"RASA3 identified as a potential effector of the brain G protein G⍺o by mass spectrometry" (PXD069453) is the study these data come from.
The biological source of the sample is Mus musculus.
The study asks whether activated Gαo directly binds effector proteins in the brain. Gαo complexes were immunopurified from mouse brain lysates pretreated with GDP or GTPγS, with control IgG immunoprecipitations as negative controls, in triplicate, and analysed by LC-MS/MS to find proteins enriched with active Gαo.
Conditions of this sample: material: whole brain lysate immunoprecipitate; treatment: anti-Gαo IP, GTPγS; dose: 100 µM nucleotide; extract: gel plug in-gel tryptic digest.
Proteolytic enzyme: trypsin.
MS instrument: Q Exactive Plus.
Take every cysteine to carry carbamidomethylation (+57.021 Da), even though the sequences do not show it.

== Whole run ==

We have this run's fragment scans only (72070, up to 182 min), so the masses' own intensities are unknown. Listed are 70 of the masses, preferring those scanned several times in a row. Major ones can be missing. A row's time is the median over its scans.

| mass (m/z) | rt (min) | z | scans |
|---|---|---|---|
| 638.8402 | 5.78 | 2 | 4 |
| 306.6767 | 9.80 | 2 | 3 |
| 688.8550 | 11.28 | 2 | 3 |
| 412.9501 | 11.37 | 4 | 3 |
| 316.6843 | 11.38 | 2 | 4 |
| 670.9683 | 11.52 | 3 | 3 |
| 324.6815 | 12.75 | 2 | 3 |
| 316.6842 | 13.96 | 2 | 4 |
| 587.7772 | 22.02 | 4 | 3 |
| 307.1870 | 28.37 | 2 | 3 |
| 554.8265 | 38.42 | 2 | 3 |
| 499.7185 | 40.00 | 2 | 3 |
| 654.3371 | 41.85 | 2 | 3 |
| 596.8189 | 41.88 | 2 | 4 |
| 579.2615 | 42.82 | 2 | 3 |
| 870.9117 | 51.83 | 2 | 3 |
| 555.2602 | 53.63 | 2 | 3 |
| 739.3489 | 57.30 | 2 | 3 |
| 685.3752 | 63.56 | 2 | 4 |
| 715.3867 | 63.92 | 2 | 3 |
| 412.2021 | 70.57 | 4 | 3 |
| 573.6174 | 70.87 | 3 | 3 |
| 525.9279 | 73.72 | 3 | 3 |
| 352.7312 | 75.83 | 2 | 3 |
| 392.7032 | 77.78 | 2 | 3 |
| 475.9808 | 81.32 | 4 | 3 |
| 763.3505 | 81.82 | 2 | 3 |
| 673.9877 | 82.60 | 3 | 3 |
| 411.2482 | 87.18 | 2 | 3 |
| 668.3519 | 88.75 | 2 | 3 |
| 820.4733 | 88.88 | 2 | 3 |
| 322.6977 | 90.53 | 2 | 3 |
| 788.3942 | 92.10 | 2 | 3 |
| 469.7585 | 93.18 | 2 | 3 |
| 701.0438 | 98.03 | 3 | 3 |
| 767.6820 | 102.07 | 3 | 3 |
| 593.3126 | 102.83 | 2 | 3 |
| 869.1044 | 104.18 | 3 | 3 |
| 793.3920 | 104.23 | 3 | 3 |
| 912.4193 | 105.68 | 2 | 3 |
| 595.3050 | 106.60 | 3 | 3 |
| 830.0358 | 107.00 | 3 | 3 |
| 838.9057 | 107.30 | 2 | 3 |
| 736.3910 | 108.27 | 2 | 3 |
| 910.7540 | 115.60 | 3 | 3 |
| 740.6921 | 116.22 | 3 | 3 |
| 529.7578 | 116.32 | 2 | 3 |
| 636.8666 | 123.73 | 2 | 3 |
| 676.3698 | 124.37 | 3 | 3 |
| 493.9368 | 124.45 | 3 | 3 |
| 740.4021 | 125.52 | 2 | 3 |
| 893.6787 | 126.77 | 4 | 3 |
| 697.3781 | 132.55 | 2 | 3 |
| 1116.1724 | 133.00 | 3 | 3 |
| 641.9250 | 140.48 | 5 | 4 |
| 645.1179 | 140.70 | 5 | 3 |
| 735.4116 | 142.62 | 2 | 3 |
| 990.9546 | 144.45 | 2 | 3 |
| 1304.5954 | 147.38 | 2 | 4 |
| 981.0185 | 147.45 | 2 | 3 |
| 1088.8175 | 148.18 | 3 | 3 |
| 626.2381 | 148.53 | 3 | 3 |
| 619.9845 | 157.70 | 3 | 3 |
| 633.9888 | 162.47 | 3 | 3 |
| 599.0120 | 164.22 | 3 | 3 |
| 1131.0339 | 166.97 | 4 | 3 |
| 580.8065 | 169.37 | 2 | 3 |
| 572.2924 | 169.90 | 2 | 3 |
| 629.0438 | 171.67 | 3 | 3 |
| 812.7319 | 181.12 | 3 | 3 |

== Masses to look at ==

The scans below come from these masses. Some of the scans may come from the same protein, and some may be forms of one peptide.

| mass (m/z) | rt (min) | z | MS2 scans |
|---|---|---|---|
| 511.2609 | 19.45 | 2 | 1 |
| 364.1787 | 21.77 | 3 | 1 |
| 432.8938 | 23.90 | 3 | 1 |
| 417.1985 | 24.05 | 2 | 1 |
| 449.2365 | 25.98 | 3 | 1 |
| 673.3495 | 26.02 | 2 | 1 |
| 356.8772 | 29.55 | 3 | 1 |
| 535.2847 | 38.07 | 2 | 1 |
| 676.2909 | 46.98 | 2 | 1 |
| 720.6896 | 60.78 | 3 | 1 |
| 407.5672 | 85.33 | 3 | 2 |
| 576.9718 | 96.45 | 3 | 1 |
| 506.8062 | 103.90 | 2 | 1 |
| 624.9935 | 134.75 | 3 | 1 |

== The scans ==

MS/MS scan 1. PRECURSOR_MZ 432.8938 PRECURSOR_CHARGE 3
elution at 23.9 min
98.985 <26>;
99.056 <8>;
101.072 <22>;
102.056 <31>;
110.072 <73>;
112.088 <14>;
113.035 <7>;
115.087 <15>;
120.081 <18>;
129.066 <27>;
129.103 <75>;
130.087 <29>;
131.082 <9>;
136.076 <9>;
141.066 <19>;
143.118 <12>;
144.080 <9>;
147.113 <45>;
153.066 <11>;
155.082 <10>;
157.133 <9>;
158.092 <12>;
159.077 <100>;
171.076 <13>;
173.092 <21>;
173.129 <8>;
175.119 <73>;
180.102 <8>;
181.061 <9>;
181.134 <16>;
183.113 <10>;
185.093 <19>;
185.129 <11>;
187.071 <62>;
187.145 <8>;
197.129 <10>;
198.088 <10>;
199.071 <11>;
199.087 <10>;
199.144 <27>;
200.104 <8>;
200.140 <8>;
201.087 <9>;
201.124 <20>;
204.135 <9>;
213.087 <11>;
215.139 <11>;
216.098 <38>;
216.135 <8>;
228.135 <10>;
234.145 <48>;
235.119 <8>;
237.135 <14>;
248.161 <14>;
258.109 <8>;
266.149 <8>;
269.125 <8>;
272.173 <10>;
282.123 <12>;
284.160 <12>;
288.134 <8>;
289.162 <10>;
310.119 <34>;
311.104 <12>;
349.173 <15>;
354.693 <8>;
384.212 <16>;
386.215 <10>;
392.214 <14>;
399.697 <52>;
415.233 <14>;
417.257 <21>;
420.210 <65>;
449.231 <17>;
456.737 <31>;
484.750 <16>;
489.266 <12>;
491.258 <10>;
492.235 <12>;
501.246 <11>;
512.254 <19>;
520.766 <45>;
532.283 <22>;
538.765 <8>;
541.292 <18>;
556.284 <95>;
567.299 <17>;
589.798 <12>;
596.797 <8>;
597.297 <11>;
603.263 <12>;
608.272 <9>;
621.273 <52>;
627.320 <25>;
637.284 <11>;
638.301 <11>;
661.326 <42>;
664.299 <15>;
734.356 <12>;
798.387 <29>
Best match: TNLAVHEDKNR
Probability: 99%
Source protein: Kinesin heavy chain isoform 5C (Kif5c, P28738)
Annotation: y1 at 175.12 | imm H at 110.07 | y6++ at 399.70 | y5 at 661.33 | b2 at 216.10 | imm E at 102.06 | y6 at 798.39 | y4 at 532.28 | y3 at 417.26 | y9++ at 541.29 | y7++ at 449.23 | y8++ at 484.75 | imm R-NH3 at 112.09 | y10-NH3++ at 589.80 | y1-NH3 at 158.09 | b2-NH3 at 199.07 | b2-H2O at 198.09 | y2 at 289.16

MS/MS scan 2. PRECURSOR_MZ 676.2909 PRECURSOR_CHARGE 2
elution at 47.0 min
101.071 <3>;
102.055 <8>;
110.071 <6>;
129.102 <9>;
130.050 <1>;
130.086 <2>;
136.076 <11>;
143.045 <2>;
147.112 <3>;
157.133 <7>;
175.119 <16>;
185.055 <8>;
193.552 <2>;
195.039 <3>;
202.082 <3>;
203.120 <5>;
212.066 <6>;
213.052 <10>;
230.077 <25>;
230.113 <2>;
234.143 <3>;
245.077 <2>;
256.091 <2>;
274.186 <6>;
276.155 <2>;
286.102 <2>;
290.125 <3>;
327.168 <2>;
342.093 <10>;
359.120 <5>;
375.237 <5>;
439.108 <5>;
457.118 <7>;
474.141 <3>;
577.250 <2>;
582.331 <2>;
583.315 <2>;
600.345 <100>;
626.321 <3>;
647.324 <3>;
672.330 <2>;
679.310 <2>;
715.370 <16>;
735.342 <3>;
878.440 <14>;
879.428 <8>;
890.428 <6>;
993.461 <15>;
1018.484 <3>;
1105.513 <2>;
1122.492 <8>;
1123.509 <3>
Best match: DNEDYDPQTVR
Probability: 99%
Source protein: Ubiquitin carboxyl-terminal hydrolase 9X (Usp9x, P70398)
Annotation: y5 at 600.35 | b2 at 230.08 | y1 at 175.12 | y6 at 715.37 | y8 at 993.46 | y7 at 878.44 | imm Y at 136.08 | b3-NH3 at 342.09 | b2-NH3 at 213.05 | y9 at 1122.49 | imm E at 102.06 | b4-NH3 at 457.12 | b2-H2O at 212.07 | y2 at 274.19 | b3 at 359.12 | y3 at 375.24 | b4 at 474.14 | a2 at 202.08 | imm Q at 101.07 | internal ED at 245.08 | y5-NH3 at 583.32 | internal PQT at 327.17 | internal QT at 230.11 | y5-H2O at 582.33

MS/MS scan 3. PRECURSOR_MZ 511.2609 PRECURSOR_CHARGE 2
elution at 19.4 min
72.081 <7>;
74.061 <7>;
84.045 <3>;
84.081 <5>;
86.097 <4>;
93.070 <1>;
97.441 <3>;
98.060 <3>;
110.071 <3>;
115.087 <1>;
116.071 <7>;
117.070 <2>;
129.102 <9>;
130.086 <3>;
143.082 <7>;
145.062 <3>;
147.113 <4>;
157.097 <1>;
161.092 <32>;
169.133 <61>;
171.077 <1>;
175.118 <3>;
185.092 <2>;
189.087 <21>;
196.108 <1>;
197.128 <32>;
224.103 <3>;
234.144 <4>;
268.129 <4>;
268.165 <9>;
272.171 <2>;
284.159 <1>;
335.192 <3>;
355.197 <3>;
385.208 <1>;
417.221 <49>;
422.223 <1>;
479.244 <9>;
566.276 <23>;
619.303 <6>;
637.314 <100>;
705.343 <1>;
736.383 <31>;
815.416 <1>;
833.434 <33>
Best match: TSPVASGSTSK
Probability: 99%
Source protein: Centrosomal protein of 170 kDa (Cep170, Q6A065)
Annotation: y7 at 637.31 | internal PV-CO at 169.13 | y9++ at 417.22 | y9 at 833.43 | internal PV at 197.13 | a2 at 161.09 | y8 at 736.38 | y6 at 566.28 | b2 at 189.09 | y1-H2O at 129.10 | internal PVA at 268.17 | y5 at 479.24 | imm V at 72.08 | a1 at 74.06 | y7-H2O at 619.30 | imm K-NH3 at 84.08 | y2 at 234.14 | b3-H2O at 268.13 | y1 at 147.11 | internal SPVA at 355.20 | internal SG at 145.06 | y1-NH3 at 130.09 | y3 at 335.19 | internal SP at 185.09 | internal SP-CO at 157.10 | b2-H2O at 171.08 | b4 at 385.21 | y4 at 422.22 | internal SPV at 284.16

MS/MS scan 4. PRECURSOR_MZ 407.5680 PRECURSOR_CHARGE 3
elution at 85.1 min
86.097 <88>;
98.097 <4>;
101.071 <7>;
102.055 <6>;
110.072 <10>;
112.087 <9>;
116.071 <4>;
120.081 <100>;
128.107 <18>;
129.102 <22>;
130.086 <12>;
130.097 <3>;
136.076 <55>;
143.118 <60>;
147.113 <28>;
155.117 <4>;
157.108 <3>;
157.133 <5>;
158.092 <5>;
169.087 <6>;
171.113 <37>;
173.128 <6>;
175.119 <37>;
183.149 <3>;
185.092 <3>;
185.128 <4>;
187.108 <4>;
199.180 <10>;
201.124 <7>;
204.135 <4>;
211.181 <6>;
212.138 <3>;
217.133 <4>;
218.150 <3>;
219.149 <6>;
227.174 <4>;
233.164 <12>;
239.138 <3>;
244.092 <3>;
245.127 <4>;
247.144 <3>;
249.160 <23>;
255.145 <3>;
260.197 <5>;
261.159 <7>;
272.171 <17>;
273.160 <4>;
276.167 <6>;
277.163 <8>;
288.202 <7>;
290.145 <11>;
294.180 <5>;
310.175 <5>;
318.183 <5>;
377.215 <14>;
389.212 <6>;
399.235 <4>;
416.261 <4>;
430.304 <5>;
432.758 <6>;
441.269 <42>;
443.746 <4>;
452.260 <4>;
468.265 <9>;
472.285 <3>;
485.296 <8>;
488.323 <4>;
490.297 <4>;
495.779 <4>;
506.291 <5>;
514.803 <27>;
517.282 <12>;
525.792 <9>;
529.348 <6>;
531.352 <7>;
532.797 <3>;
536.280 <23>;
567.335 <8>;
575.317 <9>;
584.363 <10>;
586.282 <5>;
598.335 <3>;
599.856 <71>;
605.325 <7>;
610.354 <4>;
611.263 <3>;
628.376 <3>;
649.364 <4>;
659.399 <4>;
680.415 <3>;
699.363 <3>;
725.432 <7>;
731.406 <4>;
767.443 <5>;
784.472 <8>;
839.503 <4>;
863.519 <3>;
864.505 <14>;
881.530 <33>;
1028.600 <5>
Best match: KLFVQDLTTR
Probability: 65%
Source protein: Kinesin heavy chain isoform 5C (Kif5c, P28738), if the peptide is right
Annotation: imm F at 120.08 | imm L/I at 86.10 | y1 at 175.12 | y3 at 377.22 | imm R-NH3 at 112.09 | y5 at 605.33 | imm Q at 101.07 | y2 at 276.17 | y1-NH3 at 158.09 | b4 at 488.32 | y4 at 490.30 | b6 at 731.41 | y1-H2O at 157.11 | y4-H2O at 472.29

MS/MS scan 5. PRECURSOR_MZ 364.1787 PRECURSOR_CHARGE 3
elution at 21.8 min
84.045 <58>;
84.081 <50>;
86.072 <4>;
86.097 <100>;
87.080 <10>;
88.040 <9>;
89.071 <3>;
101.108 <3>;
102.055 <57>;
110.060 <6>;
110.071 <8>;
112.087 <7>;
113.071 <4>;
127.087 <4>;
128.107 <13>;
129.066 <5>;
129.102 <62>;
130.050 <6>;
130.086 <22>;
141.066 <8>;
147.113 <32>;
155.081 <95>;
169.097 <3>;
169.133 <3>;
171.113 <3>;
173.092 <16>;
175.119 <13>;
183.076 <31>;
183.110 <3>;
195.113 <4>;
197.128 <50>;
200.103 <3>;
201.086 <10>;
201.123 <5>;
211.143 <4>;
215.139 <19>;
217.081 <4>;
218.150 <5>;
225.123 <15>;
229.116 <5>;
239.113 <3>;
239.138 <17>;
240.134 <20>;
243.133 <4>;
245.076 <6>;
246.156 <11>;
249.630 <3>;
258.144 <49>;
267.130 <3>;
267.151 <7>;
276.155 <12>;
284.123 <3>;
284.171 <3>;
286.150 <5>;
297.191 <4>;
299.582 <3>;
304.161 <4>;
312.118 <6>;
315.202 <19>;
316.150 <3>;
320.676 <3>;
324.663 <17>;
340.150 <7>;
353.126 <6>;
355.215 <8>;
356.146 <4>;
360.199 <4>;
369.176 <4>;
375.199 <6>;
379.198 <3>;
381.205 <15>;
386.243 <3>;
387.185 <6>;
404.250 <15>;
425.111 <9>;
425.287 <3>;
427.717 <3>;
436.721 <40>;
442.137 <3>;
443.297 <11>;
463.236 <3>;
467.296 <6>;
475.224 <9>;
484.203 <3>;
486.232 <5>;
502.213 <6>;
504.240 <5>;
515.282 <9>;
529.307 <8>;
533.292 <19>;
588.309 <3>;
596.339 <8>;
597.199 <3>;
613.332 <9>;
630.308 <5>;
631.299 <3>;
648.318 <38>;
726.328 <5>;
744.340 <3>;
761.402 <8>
Best match: EAELDEKEK
Probability: 99%
Source protein: Isoform 7 of Ankyrin-2 (Ank2, Q8C8R3-7)
Annotation: imm L/I at 86.10 | y1-H2O at 129.10 | imm E-H2O at 84.05 | a1 at 102.06 | imm K-NH3 at 84.08 | y2-H2O at 258.14 | y7-H2O++ at 436.72 | y5 at 648.32 | y1 at 147.11 | b2-H2O at 183.08 | y1-NH3 at 130.09 | internal EL-CO at 215.14 | y4 at 533.29 | y5++ at 324.66 | a2 at 173.09 | internal EL-H2O at 225.12 | y6++ at 381.21 | y3 at 404.25 | y2 at 276.16 | b2 at 201.09 | imm D at 88.04 | y4-H2O at 515.28 | y6 at 761.40 | y4++ at 267.15 | internal DEKE at 502.21 | internal DE at 245.08 | b3-H2O at 312.12 | internal EKE at 387.19 | internal LD-CO at 201.12 | internal LD at 229.12 | y5-H2O at 630.31 | internal DE-CO at 217.08 | internal EKE-H2O at 369.18 | internal EL at 243.13 | y3-H2O at 386.24 | y5-NH3 at 631.30 | y5-NH3++ at 316.15 | imm K at 101.11

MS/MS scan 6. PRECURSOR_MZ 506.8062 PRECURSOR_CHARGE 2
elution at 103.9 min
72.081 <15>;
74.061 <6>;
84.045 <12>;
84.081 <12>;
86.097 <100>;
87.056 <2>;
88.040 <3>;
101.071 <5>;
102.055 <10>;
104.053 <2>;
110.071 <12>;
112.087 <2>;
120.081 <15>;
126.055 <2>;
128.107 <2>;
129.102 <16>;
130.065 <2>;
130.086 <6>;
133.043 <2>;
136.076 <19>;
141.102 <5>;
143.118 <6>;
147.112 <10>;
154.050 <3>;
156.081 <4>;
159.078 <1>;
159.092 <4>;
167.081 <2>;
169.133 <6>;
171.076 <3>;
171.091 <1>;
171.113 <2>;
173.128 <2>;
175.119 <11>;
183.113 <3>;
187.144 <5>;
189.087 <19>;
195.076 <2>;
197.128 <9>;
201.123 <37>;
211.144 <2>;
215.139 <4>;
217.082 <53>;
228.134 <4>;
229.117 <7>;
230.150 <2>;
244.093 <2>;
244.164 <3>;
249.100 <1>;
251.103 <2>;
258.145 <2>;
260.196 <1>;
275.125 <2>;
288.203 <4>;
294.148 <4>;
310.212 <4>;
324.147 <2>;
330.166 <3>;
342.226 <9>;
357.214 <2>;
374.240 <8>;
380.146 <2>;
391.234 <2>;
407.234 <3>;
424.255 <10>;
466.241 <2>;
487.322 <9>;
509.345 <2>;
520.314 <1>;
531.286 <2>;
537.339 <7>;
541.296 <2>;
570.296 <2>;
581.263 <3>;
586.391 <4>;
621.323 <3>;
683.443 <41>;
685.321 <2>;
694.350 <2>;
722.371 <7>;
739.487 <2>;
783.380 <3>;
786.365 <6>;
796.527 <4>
Best match: SEIPVINLK
Probability: 99%
Source protein: Reticulon-3 (Rtn3, Q9ES97)
Annotation: imm L/I at 86.10 | b2 at 217.08 | y6 at 683.44 | a2 at 189.09 | y1-H2O at 129.10 | imm V at 72.08 | imm K-NH3 at 84.08 | imm E-H2O at 84.05 | imm E at 102.06 | y1 at 147.11 | internal PVIN at 424.26 | y6++ at 342.23 | y4 at 487.32 | internal PV at 197.13 | y3 at 374.24 | internal PVINL at 537.34 | internal PV-CO at 169.13 | y1-NH3 at 130.09 | internal IPV at 310.21 | y5 at 586.39 | internal IN at 228.13 | y7 at 796.53 | y4++ at 244.16 | b3 at 330.17 | y3-NH3 at 357.21 | imm N at 87.06 | internal IP at 211.14 | y2 at 260.20

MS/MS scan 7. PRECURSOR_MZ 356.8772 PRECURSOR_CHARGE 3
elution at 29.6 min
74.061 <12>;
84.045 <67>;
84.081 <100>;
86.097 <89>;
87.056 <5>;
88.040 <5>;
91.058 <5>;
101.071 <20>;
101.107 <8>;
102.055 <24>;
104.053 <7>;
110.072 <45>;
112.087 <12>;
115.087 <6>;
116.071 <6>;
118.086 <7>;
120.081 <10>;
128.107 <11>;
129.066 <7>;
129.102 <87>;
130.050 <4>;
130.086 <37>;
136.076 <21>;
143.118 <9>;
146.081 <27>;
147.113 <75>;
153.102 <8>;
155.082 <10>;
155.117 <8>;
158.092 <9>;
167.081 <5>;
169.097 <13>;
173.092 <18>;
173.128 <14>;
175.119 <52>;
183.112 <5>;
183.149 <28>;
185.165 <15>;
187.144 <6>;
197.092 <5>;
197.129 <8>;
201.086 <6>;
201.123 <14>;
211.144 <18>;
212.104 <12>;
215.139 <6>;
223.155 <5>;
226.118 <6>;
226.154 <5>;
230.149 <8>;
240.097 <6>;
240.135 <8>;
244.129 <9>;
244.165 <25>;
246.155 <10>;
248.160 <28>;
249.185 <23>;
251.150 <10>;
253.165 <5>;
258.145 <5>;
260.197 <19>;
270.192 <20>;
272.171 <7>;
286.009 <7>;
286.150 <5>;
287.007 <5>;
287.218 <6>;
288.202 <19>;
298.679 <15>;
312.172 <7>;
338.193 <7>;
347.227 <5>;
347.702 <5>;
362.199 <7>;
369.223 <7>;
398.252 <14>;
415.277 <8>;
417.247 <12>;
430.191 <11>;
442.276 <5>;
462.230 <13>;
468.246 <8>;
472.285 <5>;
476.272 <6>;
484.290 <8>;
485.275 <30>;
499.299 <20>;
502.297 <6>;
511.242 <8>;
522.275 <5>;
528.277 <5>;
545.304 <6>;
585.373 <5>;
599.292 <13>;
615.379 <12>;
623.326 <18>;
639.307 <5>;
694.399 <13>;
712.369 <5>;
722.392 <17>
Best match: VTIRDHVTK
Probability: 99%
Source protein: Centrosomal protein of 170 kDa (Cep170, Q6A065)
Annotation: imm K-NH3 at 84.08 | imm L/I at 86.10 | y1-H2O at 129.10 | y1 at 147.11 | imm H at 110.07 | y1-NH3 at 130.09 | y8++ at 485.28 | y2 at 248.16 | b6 at 722.39 | a2 at 173.13 | b2 at 201.12 | a6 at 694.40 | y1++ at 74.06 | imm R-NH3 at 112.09 | imm K at 101.11 | y2-H2O at 230.15 | y4 at 484.29 | y2-NH3++ at 116.07 | y8-H2O++ at 476.27 | imm D at 88.04 | internal IRDH at 522.28 | y3 at 347.23 | b2-H2O at 183.11

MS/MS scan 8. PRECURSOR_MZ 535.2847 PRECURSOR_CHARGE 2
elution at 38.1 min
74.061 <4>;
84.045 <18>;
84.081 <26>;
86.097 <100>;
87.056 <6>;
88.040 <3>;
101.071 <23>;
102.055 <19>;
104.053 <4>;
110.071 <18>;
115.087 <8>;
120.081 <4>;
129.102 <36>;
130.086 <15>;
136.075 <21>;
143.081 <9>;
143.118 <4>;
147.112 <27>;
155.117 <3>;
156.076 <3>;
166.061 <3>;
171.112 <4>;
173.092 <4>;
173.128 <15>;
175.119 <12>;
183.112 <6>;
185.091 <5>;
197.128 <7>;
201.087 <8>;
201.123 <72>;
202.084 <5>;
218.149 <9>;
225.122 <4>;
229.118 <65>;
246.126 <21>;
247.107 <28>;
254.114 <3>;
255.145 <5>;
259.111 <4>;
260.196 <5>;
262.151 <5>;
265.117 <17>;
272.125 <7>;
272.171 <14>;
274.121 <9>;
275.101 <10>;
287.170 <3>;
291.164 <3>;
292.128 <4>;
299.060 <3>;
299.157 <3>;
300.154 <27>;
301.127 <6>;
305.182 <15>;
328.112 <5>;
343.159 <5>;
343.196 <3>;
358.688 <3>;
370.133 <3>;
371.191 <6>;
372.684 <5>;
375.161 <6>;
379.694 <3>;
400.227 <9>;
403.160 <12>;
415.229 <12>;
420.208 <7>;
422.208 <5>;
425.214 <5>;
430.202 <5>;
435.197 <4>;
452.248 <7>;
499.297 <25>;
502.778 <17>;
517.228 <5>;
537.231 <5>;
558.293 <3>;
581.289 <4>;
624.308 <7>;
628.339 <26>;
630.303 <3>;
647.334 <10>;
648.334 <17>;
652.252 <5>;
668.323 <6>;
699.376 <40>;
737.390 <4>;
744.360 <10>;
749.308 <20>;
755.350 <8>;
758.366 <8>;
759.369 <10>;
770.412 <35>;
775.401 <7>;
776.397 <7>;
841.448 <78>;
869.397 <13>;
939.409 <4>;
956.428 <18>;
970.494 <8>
Best match: VEAAAEVQPR
Probability: 99%
Source protein: Centrosomal protein of 170 kDa (Cep170, Q6A065)
Annotation: y8 at 841.45 | a2 at 201.12 | b2 at 229.12 | y6 at 699.38 | y7 at 770.41 | b3 at 300.15 | y5 at 628.34 | y4 at 499.30 | imm Q at 101.07 | imm E at 102.06 | imm E-H2O at 84.05 | y2 at 272.17 | y1 at 175.12 | y3 at 400.23 | y9 at 970.49 | internal EAA at 272.13 | b4 at 371.19 | y2-NH3 at 255.15 | internal EAAA at 343.16 | internal EAA-H2O at 254.11 | a4 at 343.20
Likely co-fragmented peptide: ISNSSEFSAK, 2+, precursor 535.26. Ions: y1 at 147.11 | y2 at 218.15 | y3 at 305.18 | y4 at 452.25 | y5 at 581.29 | y6 at 668.32 | y7 at 755.35 | y8 at 869.40 | y9 at 956.43

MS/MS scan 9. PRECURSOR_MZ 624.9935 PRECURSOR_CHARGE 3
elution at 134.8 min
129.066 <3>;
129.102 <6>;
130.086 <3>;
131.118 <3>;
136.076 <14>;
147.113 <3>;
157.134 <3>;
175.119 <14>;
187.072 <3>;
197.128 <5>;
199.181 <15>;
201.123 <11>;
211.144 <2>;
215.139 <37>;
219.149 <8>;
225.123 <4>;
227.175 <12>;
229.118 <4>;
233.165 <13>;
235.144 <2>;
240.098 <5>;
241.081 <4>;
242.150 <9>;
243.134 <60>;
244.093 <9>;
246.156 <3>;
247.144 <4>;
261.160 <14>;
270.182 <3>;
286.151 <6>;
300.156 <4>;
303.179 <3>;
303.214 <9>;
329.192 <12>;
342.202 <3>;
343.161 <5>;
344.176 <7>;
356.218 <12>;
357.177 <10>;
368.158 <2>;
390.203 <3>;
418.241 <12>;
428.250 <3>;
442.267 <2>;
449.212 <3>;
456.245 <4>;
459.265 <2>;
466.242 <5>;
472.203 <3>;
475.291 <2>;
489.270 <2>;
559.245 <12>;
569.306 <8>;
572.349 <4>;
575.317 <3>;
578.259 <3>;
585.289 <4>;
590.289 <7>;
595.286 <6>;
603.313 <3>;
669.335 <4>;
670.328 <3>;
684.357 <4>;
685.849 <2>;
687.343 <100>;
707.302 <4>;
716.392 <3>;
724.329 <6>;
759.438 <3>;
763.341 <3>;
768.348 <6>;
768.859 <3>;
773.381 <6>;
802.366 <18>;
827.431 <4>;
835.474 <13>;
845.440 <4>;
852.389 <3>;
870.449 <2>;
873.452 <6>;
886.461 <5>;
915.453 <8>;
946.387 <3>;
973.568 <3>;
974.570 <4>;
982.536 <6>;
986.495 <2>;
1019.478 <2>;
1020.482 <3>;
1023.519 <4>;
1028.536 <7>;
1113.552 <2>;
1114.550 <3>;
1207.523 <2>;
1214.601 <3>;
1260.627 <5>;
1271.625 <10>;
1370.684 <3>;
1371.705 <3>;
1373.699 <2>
Best match: IELFVGGELIDPGDDRK
Probability: 99%
Source protein: Ubiquitin carboxyl-terminal hydrolase 9X (Usp9x, P70398)
Annotation: y6 at 687.34 | b2 at 243.13 | a2 at 215.14 | y7 at 802.37 | internal LI-CO at 199.18 | internal LF at 261.16 | internal LF-CO at 233.17 | y3 at 418.24 | b3 at 356.22 | internal LI at 227.18 | internal ID-CO at 201.12 | y12 at 1271.63 | internal GGEL at 357.18 | y2 at 303.21 | internal GGE at 244.09 | internal FV-CO at 219.15 | y8 at 915.45 | y9 at 1028.54 | y5 at 590.29 | y6++ at 344.18 | y1-H2O at 129.10 | internal VGGE at 343.16 | b2-H2O at 225.12 | internal GEL at 300.16 | b8 at 845.44 | internal ID at 229.12 | internal FV at 247.14 | y6-H2O at 669.34 | b8-H2O at 827.43 | internal ELF at 390.20 | y13 at 1370.68 | y1 at 147.11 | internal LID at 342.20 | y11 at 1214.60 | internal GE at 187.07 | b7 at 716.39 | y1-NH3 at 130.09 | internal ELFV at 489.27 | y13++ at 685.85

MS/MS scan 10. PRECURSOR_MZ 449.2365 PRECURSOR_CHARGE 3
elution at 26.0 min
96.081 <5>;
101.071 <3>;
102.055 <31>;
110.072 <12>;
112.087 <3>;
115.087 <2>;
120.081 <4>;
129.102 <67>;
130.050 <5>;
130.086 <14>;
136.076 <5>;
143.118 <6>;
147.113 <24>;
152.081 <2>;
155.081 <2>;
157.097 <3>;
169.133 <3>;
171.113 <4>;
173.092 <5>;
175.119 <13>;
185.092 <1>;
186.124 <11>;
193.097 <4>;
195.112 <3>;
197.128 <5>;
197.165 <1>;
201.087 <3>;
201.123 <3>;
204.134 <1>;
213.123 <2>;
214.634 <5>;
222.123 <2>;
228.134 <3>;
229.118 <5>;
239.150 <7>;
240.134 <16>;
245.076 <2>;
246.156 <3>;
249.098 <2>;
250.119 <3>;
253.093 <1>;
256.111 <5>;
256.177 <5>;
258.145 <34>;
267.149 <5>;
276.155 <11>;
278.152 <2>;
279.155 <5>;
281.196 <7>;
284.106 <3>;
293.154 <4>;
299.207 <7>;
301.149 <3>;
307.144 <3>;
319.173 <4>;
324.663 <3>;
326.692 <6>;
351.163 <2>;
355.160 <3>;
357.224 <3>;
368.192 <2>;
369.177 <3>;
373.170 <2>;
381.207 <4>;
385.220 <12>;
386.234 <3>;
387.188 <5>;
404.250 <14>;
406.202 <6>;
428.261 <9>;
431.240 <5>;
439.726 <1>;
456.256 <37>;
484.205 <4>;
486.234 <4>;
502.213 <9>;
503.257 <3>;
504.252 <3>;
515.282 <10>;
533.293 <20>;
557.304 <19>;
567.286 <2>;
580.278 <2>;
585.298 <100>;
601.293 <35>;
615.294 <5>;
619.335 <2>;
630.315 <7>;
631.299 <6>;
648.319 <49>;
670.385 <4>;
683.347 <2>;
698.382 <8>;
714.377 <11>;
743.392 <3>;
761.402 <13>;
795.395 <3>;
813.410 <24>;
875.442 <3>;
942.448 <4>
Relative to scan 5, this peptide measures about 255.17 Da heavier. The peaks in common include scan 5's y2, y3, y4, y4++, y5, y5++, y6 and y6++. Shifted by that mass: scan 5's b2 to 456.26 (b4 here).
Best match: VREAELDEKEK
Probability: 99%
Source protein: Isoform 7 of Ankyrin-2 (Ank2, Q8C8R3-7)
Annotation: b5 at 585.30 | y1-H2O at 129.10 | y5 at 648.32 | b4 at 456.26 | y2-H2O at 258.15 | imm E at 102.06 | y1 at 147.11 | b7 at 813.41 | y4 at 533.29 | a5 at 557.30 | y1-NH3 at 130.09 | y3 at 404.25 | y6 at 761.40 | b3 at 385.22 | y2 at 276.16 | y4-H2O at 515.28 | internal DEKE at 502.21 | a4 at 428.26 | b6 at 698.38 | b2-NH3 at 239.15 | y5-H2O at 630.32 | y5-NH3 at 631.30 | y4++ at 267.15 | internal EKE at 387.19 | internal LD at 229.12 | b2 at 256.18 | internal EA-CO at 173.09 | b8 at 942.45 | y6++ at 381.21 | b2-NH3++ at 120.08 | internal REAE at 486.23 | b5++ at 293.15 | a6 at 670.39 | y6-H2O at 743.39 | internal EKE-H2O at 369.18 | internal EA at 201.09 | imm R-NH3 at 112.09 | internal DEK-H2O at 355.16 | internal LD-CO at 201.12 | y5++ at 324.66 | a3 at 357.22 | b7-H2O at 795.40 | internal DEK at 373.17 | b5-H2O at 567.29 | b3-NH3 at 368.19 | internal DE at 245.08

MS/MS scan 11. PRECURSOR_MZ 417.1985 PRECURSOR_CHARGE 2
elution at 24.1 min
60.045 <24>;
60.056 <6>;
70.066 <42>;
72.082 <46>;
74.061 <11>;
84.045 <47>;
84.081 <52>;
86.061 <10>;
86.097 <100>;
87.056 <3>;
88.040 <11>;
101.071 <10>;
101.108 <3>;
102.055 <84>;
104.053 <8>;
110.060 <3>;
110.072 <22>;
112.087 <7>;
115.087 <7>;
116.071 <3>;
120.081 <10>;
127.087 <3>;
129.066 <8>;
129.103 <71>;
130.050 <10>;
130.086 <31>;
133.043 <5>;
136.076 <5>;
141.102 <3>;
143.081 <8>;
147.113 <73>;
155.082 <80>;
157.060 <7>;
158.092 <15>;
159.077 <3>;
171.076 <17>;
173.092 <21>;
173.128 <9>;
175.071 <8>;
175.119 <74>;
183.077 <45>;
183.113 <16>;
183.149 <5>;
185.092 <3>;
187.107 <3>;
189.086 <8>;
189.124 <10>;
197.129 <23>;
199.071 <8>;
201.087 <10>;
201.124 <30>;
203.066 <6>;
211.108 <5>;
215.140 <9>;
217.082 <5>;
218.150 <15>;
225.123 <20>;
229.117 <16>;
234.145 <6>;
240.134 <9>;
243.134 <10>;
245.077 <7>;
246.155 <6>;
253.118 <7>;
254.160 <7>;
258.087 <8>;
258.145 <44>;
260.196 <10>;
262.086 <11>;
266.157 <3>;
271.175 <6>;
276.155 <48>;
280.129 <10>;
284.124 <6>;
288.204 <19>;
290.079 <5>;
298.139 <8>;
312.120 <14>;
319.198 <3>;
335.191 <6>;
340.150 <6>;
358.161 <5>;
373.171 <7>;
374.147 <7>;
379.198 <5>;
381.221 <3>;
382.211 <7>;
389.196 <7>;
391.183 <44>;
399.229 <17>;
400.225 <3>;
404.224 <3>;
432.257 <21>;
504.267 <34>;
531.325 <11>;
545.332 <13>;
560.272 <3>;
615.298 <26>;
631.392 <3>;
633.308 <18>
Compared with scan 5, the neutral mass is about 257.13 Da lighter. Shared peaks include scan 5's b2, y1 and y2. Moved by the same mass: scan 5's y5 to 391.18 (y3 here), y6 to 504.27 (y4 here).
Best match: EAELDEK
Probability: 99%
Source protein: Isoform 7 of Ankyrin-2 (Ank2, Q8C8R3-7)
Annotation: imm L/I at 86.10 | a1 at 102.06 | y1 at 147.11 | y1-H2O at 129.10 | imm K-NH3 at 84.08 | y2 at 276.16 | imm E-H2O at 84.05 | b2-H2O at 183.08 | y3 at 391.18 | y2-H2O at 258.15 | y4 at 504.27 | y1-NH3 at 130.09 | y5-H2O at 615.30 | a2 at 173.09 | y5 at 633.31 | b3-H2O at 312.12 | imm D at 88.04 | b2 at 201.09 | y3-H2O at 373.17 | internal ELD-H2O at 340.15 | internal ELD at 358.16 | imm K at 101.11

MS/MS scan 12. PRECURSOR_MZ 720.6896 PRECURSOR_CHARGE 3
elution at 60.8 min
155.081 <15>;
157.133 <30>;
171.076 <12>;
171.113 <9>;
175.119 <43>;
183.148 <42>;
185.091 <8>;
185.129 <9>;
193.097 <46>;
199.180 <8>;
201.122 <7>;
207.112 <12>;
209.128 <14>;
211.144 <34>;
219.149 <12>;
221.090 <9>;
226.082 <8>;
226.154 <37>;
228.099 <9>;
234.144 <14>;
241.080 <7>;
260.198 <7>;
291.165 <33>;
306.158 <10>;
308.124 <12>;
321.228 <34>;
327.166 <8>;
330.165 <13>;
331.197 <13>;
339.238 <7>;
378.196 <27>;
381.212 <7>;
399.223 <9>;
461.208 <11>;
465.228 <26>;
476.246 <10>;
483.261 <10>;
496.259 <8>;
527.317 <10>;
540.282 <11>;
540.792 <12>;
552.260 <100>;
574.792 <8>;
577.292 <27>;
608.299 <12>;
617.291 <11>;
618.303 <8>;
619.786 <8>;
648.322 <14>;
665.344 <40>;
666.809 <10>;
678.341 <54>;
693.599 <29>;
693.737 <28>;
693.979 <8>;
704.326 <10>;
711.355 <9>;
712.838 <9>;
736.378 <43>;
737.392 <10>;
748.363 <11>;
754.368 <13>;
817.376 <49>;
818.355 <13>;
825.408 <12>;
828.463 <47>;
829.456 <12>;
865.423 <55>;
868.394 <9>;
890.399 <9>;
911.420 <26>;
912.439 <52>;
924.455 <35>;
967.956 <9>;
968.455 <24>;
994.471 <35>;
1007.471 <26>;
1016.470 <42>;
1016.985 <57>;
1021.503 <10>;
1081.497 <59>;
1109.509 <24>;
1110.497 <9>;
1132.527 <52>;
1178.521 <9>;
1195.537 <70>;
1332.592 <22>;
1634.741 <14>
Best match: KPLSTPGFHNSEEAISSSGSK
Probability: 99%
Source protein: Centrosomal protein of 170 kDa (Cep170, Q6A065)
Annotation: y6 at 552.26 | y12 at 1195.54 | y11 at 1081.50 | y9 at 865.42 | y16++ at 817.38 | b8 at 828.46 | y8 at 736.38 | y20++ at 1016.47 | internal PL-CO at 183.15 | y7 at 665.34 | b2 at 226.15 | y10 at 994.47 | b3-H2O at 321.23 | internal PL at 211.14 | y3 at 291.17 | internal AI-CO at 157.13 | y4 at 378.20 | y5 at 465.23 | y18++ at 911.42 | b20++ at 1007.47 | y13 at 1332.59 | internal PG at 155.08 | b2-NH3 at 209.13 | b12++ at 648.32 | y2 at 234.14 | b10++ at 540.28 | b14++ at 748.36 | y13++ at 666.81 | b5 at 527.32 | b13-NH3++ at 704.33 | b9++ at 483.26 | internal PLST at 399.22 | y12-NH3 at 1178.52 | internal AI at 185.13 | b13++ at 712.84 | y19++ at 967.96 | b11-H2O++ at 574.79 | internal LS at 201.12 | b3 at 339.24

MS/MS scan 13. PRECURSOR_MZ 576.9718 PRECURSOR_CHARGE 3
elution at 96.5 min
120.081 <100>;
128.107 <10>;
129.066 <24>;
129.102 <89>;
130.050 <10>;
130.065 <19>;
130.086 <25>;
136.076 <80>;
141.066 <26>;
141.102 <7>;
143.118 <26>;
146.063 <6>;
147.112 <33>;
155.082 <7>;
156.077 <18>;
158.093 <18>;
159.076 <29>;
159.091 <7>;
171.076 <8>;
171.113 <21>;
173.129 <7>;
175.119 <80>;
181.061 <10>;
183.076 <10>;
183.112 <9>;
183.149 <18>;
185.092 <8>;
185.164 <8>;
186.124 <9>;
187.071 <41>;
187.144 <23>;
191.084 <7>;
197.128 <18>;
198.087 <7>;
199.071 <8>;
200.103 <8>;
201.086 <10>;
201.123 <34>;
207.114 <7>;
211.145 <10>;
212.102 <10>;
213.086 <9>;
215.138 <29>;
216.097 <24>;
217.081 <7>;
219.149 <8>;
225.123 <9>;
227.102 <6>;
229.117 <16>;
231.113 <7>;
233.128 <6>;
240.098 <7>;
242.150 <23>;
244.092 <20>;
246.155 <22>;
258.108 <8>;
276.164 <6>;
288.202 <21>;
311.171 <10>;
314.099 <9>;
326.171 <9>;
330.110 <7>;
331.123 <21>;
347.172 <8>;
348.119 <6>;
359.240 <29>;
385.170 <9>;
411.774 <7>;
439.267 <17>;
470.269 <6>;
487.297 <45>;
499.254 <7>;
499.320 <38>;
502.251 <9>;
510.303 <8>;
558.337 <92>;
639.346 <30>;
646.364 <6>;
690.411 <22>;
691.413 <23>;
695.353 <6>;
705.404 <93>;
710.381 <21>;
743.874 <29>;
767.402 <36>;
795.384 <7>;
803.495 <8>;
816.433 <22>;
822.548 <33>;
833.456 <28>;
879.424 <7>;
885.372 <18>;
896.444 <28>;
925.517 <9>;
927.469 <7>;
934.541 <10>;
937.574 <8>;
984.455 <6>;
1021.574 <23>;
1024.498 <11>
Best match: KPNVAEAGEQFAQLAR
Probability: 99%
Source protein: 40-kDa huntingtin-associated protein (F8a1, Q00558)
Annotation: imm F at 120.08 | y6 at 705.40 | y5 at 558.34 | y1 at 175.12 | y4 at 487.30 | b8 at 767.40 | b6 at 639.35 | y14-NH3++ at 743.87 | y3 at 359.24 | y7 at 833.46 | b9 at 896.44 | y7-NH3 at 816.43 | y2 at 246.16 | b7 at 710.38 | y1-NH3 at 158.09 | b4 at 439.27 | b10 at 1024.50 | b6-H2O++ at 311.17 | internal QFA at 347.17 | b5 at 510.30 | internal EAG at 258.11 | internal EAG-H2O at 240.10 | b9-NH3 at 879.42 | y13++ at 695.35 | y4-NH3 at 470.27
Likely co-fragmented peptide: SQDPIIPALAK, 2+, precursor 576.84. Ions: y1 at 147.11 | b2 at 216.10 | b3 at 331.12 | y5 at 499.32 | y8 at 822.55 | y9 at 937.57

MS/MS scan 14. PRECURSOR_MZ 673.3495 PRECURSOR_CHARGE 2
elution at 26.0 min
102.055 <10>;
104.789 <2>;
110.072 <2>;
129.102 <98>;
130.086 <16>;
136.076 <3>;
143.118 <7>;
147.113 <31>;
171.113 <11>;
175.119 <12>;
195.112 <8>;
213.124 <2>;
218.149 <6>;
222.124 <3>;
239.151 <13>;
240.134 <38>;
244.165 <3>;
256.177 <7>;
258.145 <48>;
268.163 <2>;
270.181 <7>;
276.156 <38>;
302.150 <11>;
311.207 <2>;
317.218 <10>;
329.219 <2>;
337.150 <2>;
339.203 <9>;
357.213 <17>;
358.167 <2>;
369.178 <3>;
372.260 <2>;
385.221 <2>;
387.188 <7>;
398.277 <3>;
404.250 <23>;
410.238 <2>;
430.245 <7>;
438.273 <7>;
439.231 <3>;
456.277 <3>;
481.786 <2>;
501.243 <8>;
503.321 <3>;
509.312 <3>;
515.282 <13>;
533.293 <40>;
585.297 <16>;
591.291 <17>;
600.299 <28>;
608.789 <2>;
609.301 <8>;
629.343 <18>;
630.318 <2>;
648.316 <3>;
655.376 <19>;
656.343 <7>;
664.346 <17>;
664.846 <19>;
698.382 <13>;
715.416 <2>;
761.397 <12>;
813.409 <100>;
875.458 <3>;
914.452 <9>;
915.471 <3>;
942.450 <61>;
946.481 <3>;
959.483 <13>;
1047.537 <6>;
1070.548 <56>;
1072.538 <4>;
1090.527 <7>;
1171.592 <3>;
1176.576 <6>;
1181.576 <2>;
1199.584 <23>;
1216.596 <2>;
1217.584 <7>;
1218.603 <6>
Same neutral mass as scan 10, at another charge and at about the same time. The peaks in common include that scan's b7, b8, y1, y2, y3, y4, y5 and y6.
Best match: VREAELDEKEK
Probability: 99%
Source protein: Isoform 7 of Ankyrin-2 (Ank2, Q8C8R3-7)
Annotation: b7 at 813.41 | y1-H2O at 129.10 | b8 at 942.45 | b9 at 1070.55 | y2-H2O at 258.15 | y4 at 533.29 | y2 at 276.16 | y1 at 147.11 | b10++ at 600.30 | b10 at 1199.58 | y3 at 404.25 | prec-H2O++ M+1 at 664.85 | b10-H2O++ at 591.29 | prec-H2O++ at 664.35 | y1-NH3 at 130.09 | b5 at 585.30 | b2-NH3 at 239.15 | b6 at 698.38 | y4-H2O at 515.28 | y6 at 761.40 | imm E at 102.06 | a8 at 914.45 | internal EKE at 387.19 | y9 at 1090.53 | b2 at 256.18 | y5 at 648.32 | b4-NH3 at 439.23 | a10 at 1171.59 | internal EKE-H2O at 369.18 | b3 at 385.22 | b10-H2O at 1181.58

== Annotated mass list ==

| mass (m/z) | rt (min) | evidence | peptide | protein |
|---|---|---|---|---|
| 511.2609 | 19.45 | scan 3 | TSPVASGSTSK | Cep170 |
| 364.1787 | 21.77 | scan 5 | EAELDEKEK | Ank2 |
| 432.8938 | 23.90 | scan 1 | TNLAVHEDKNR | Kif5c |
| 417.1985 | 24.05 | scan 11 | EAELDEK | Ank2 |
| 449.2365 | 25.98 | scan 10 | VREAELDEKEK | Ank2 |
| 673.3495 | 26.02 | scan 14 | VREAELDEKEK | Ank2 |
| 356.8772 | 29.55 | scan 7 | VTIRDHVTK | Cep170 |
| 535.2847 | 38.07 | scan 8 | VEAAAEVQPR | Cep170 |
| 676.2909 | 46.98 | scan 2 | DNEDYDPQTVR | Usp9x |
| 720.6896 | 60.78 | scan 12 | KPLSTPGFHNSEEAISSSGSK | Cep170 |
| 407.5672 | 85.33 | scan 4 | KLFVQDLTTR (uncertain) | Kif5c, if the peptide is right |
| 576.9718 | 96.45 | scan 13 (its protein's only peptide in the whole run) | KPNVAEAGEQFAQLAR | F8a1 (rests on one peptide) |
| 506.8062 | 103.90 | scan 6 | SEIPVINLK | Rtn3 |
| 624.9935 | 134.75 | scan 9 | IELFVGGELIDPGDDRK | Usp9x |

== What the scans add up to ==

- Scans 2 and 9: 2 peptides of Ubiquitin carboxyl-terminal hydrolase 9X (Usp9x, P70398). These scans cover residues 633-643 and 932-948 of its 2559 residues.
- Scans 3, 7, 8 and 12: 4 peptides of Centrosomal protein of 170 kDa (Cep170, Q6A065). These scans cover residues 143-152, 291-299, 558-578 and 1068-1078 of its 1588 residues.
- Scans 5, 10, 11 and 14: 3 peptides of Isoform 7 of Ankyrin-2 (Ank2, Q8C8R3-7). These scans cover residues 11-21 of its 454 residues.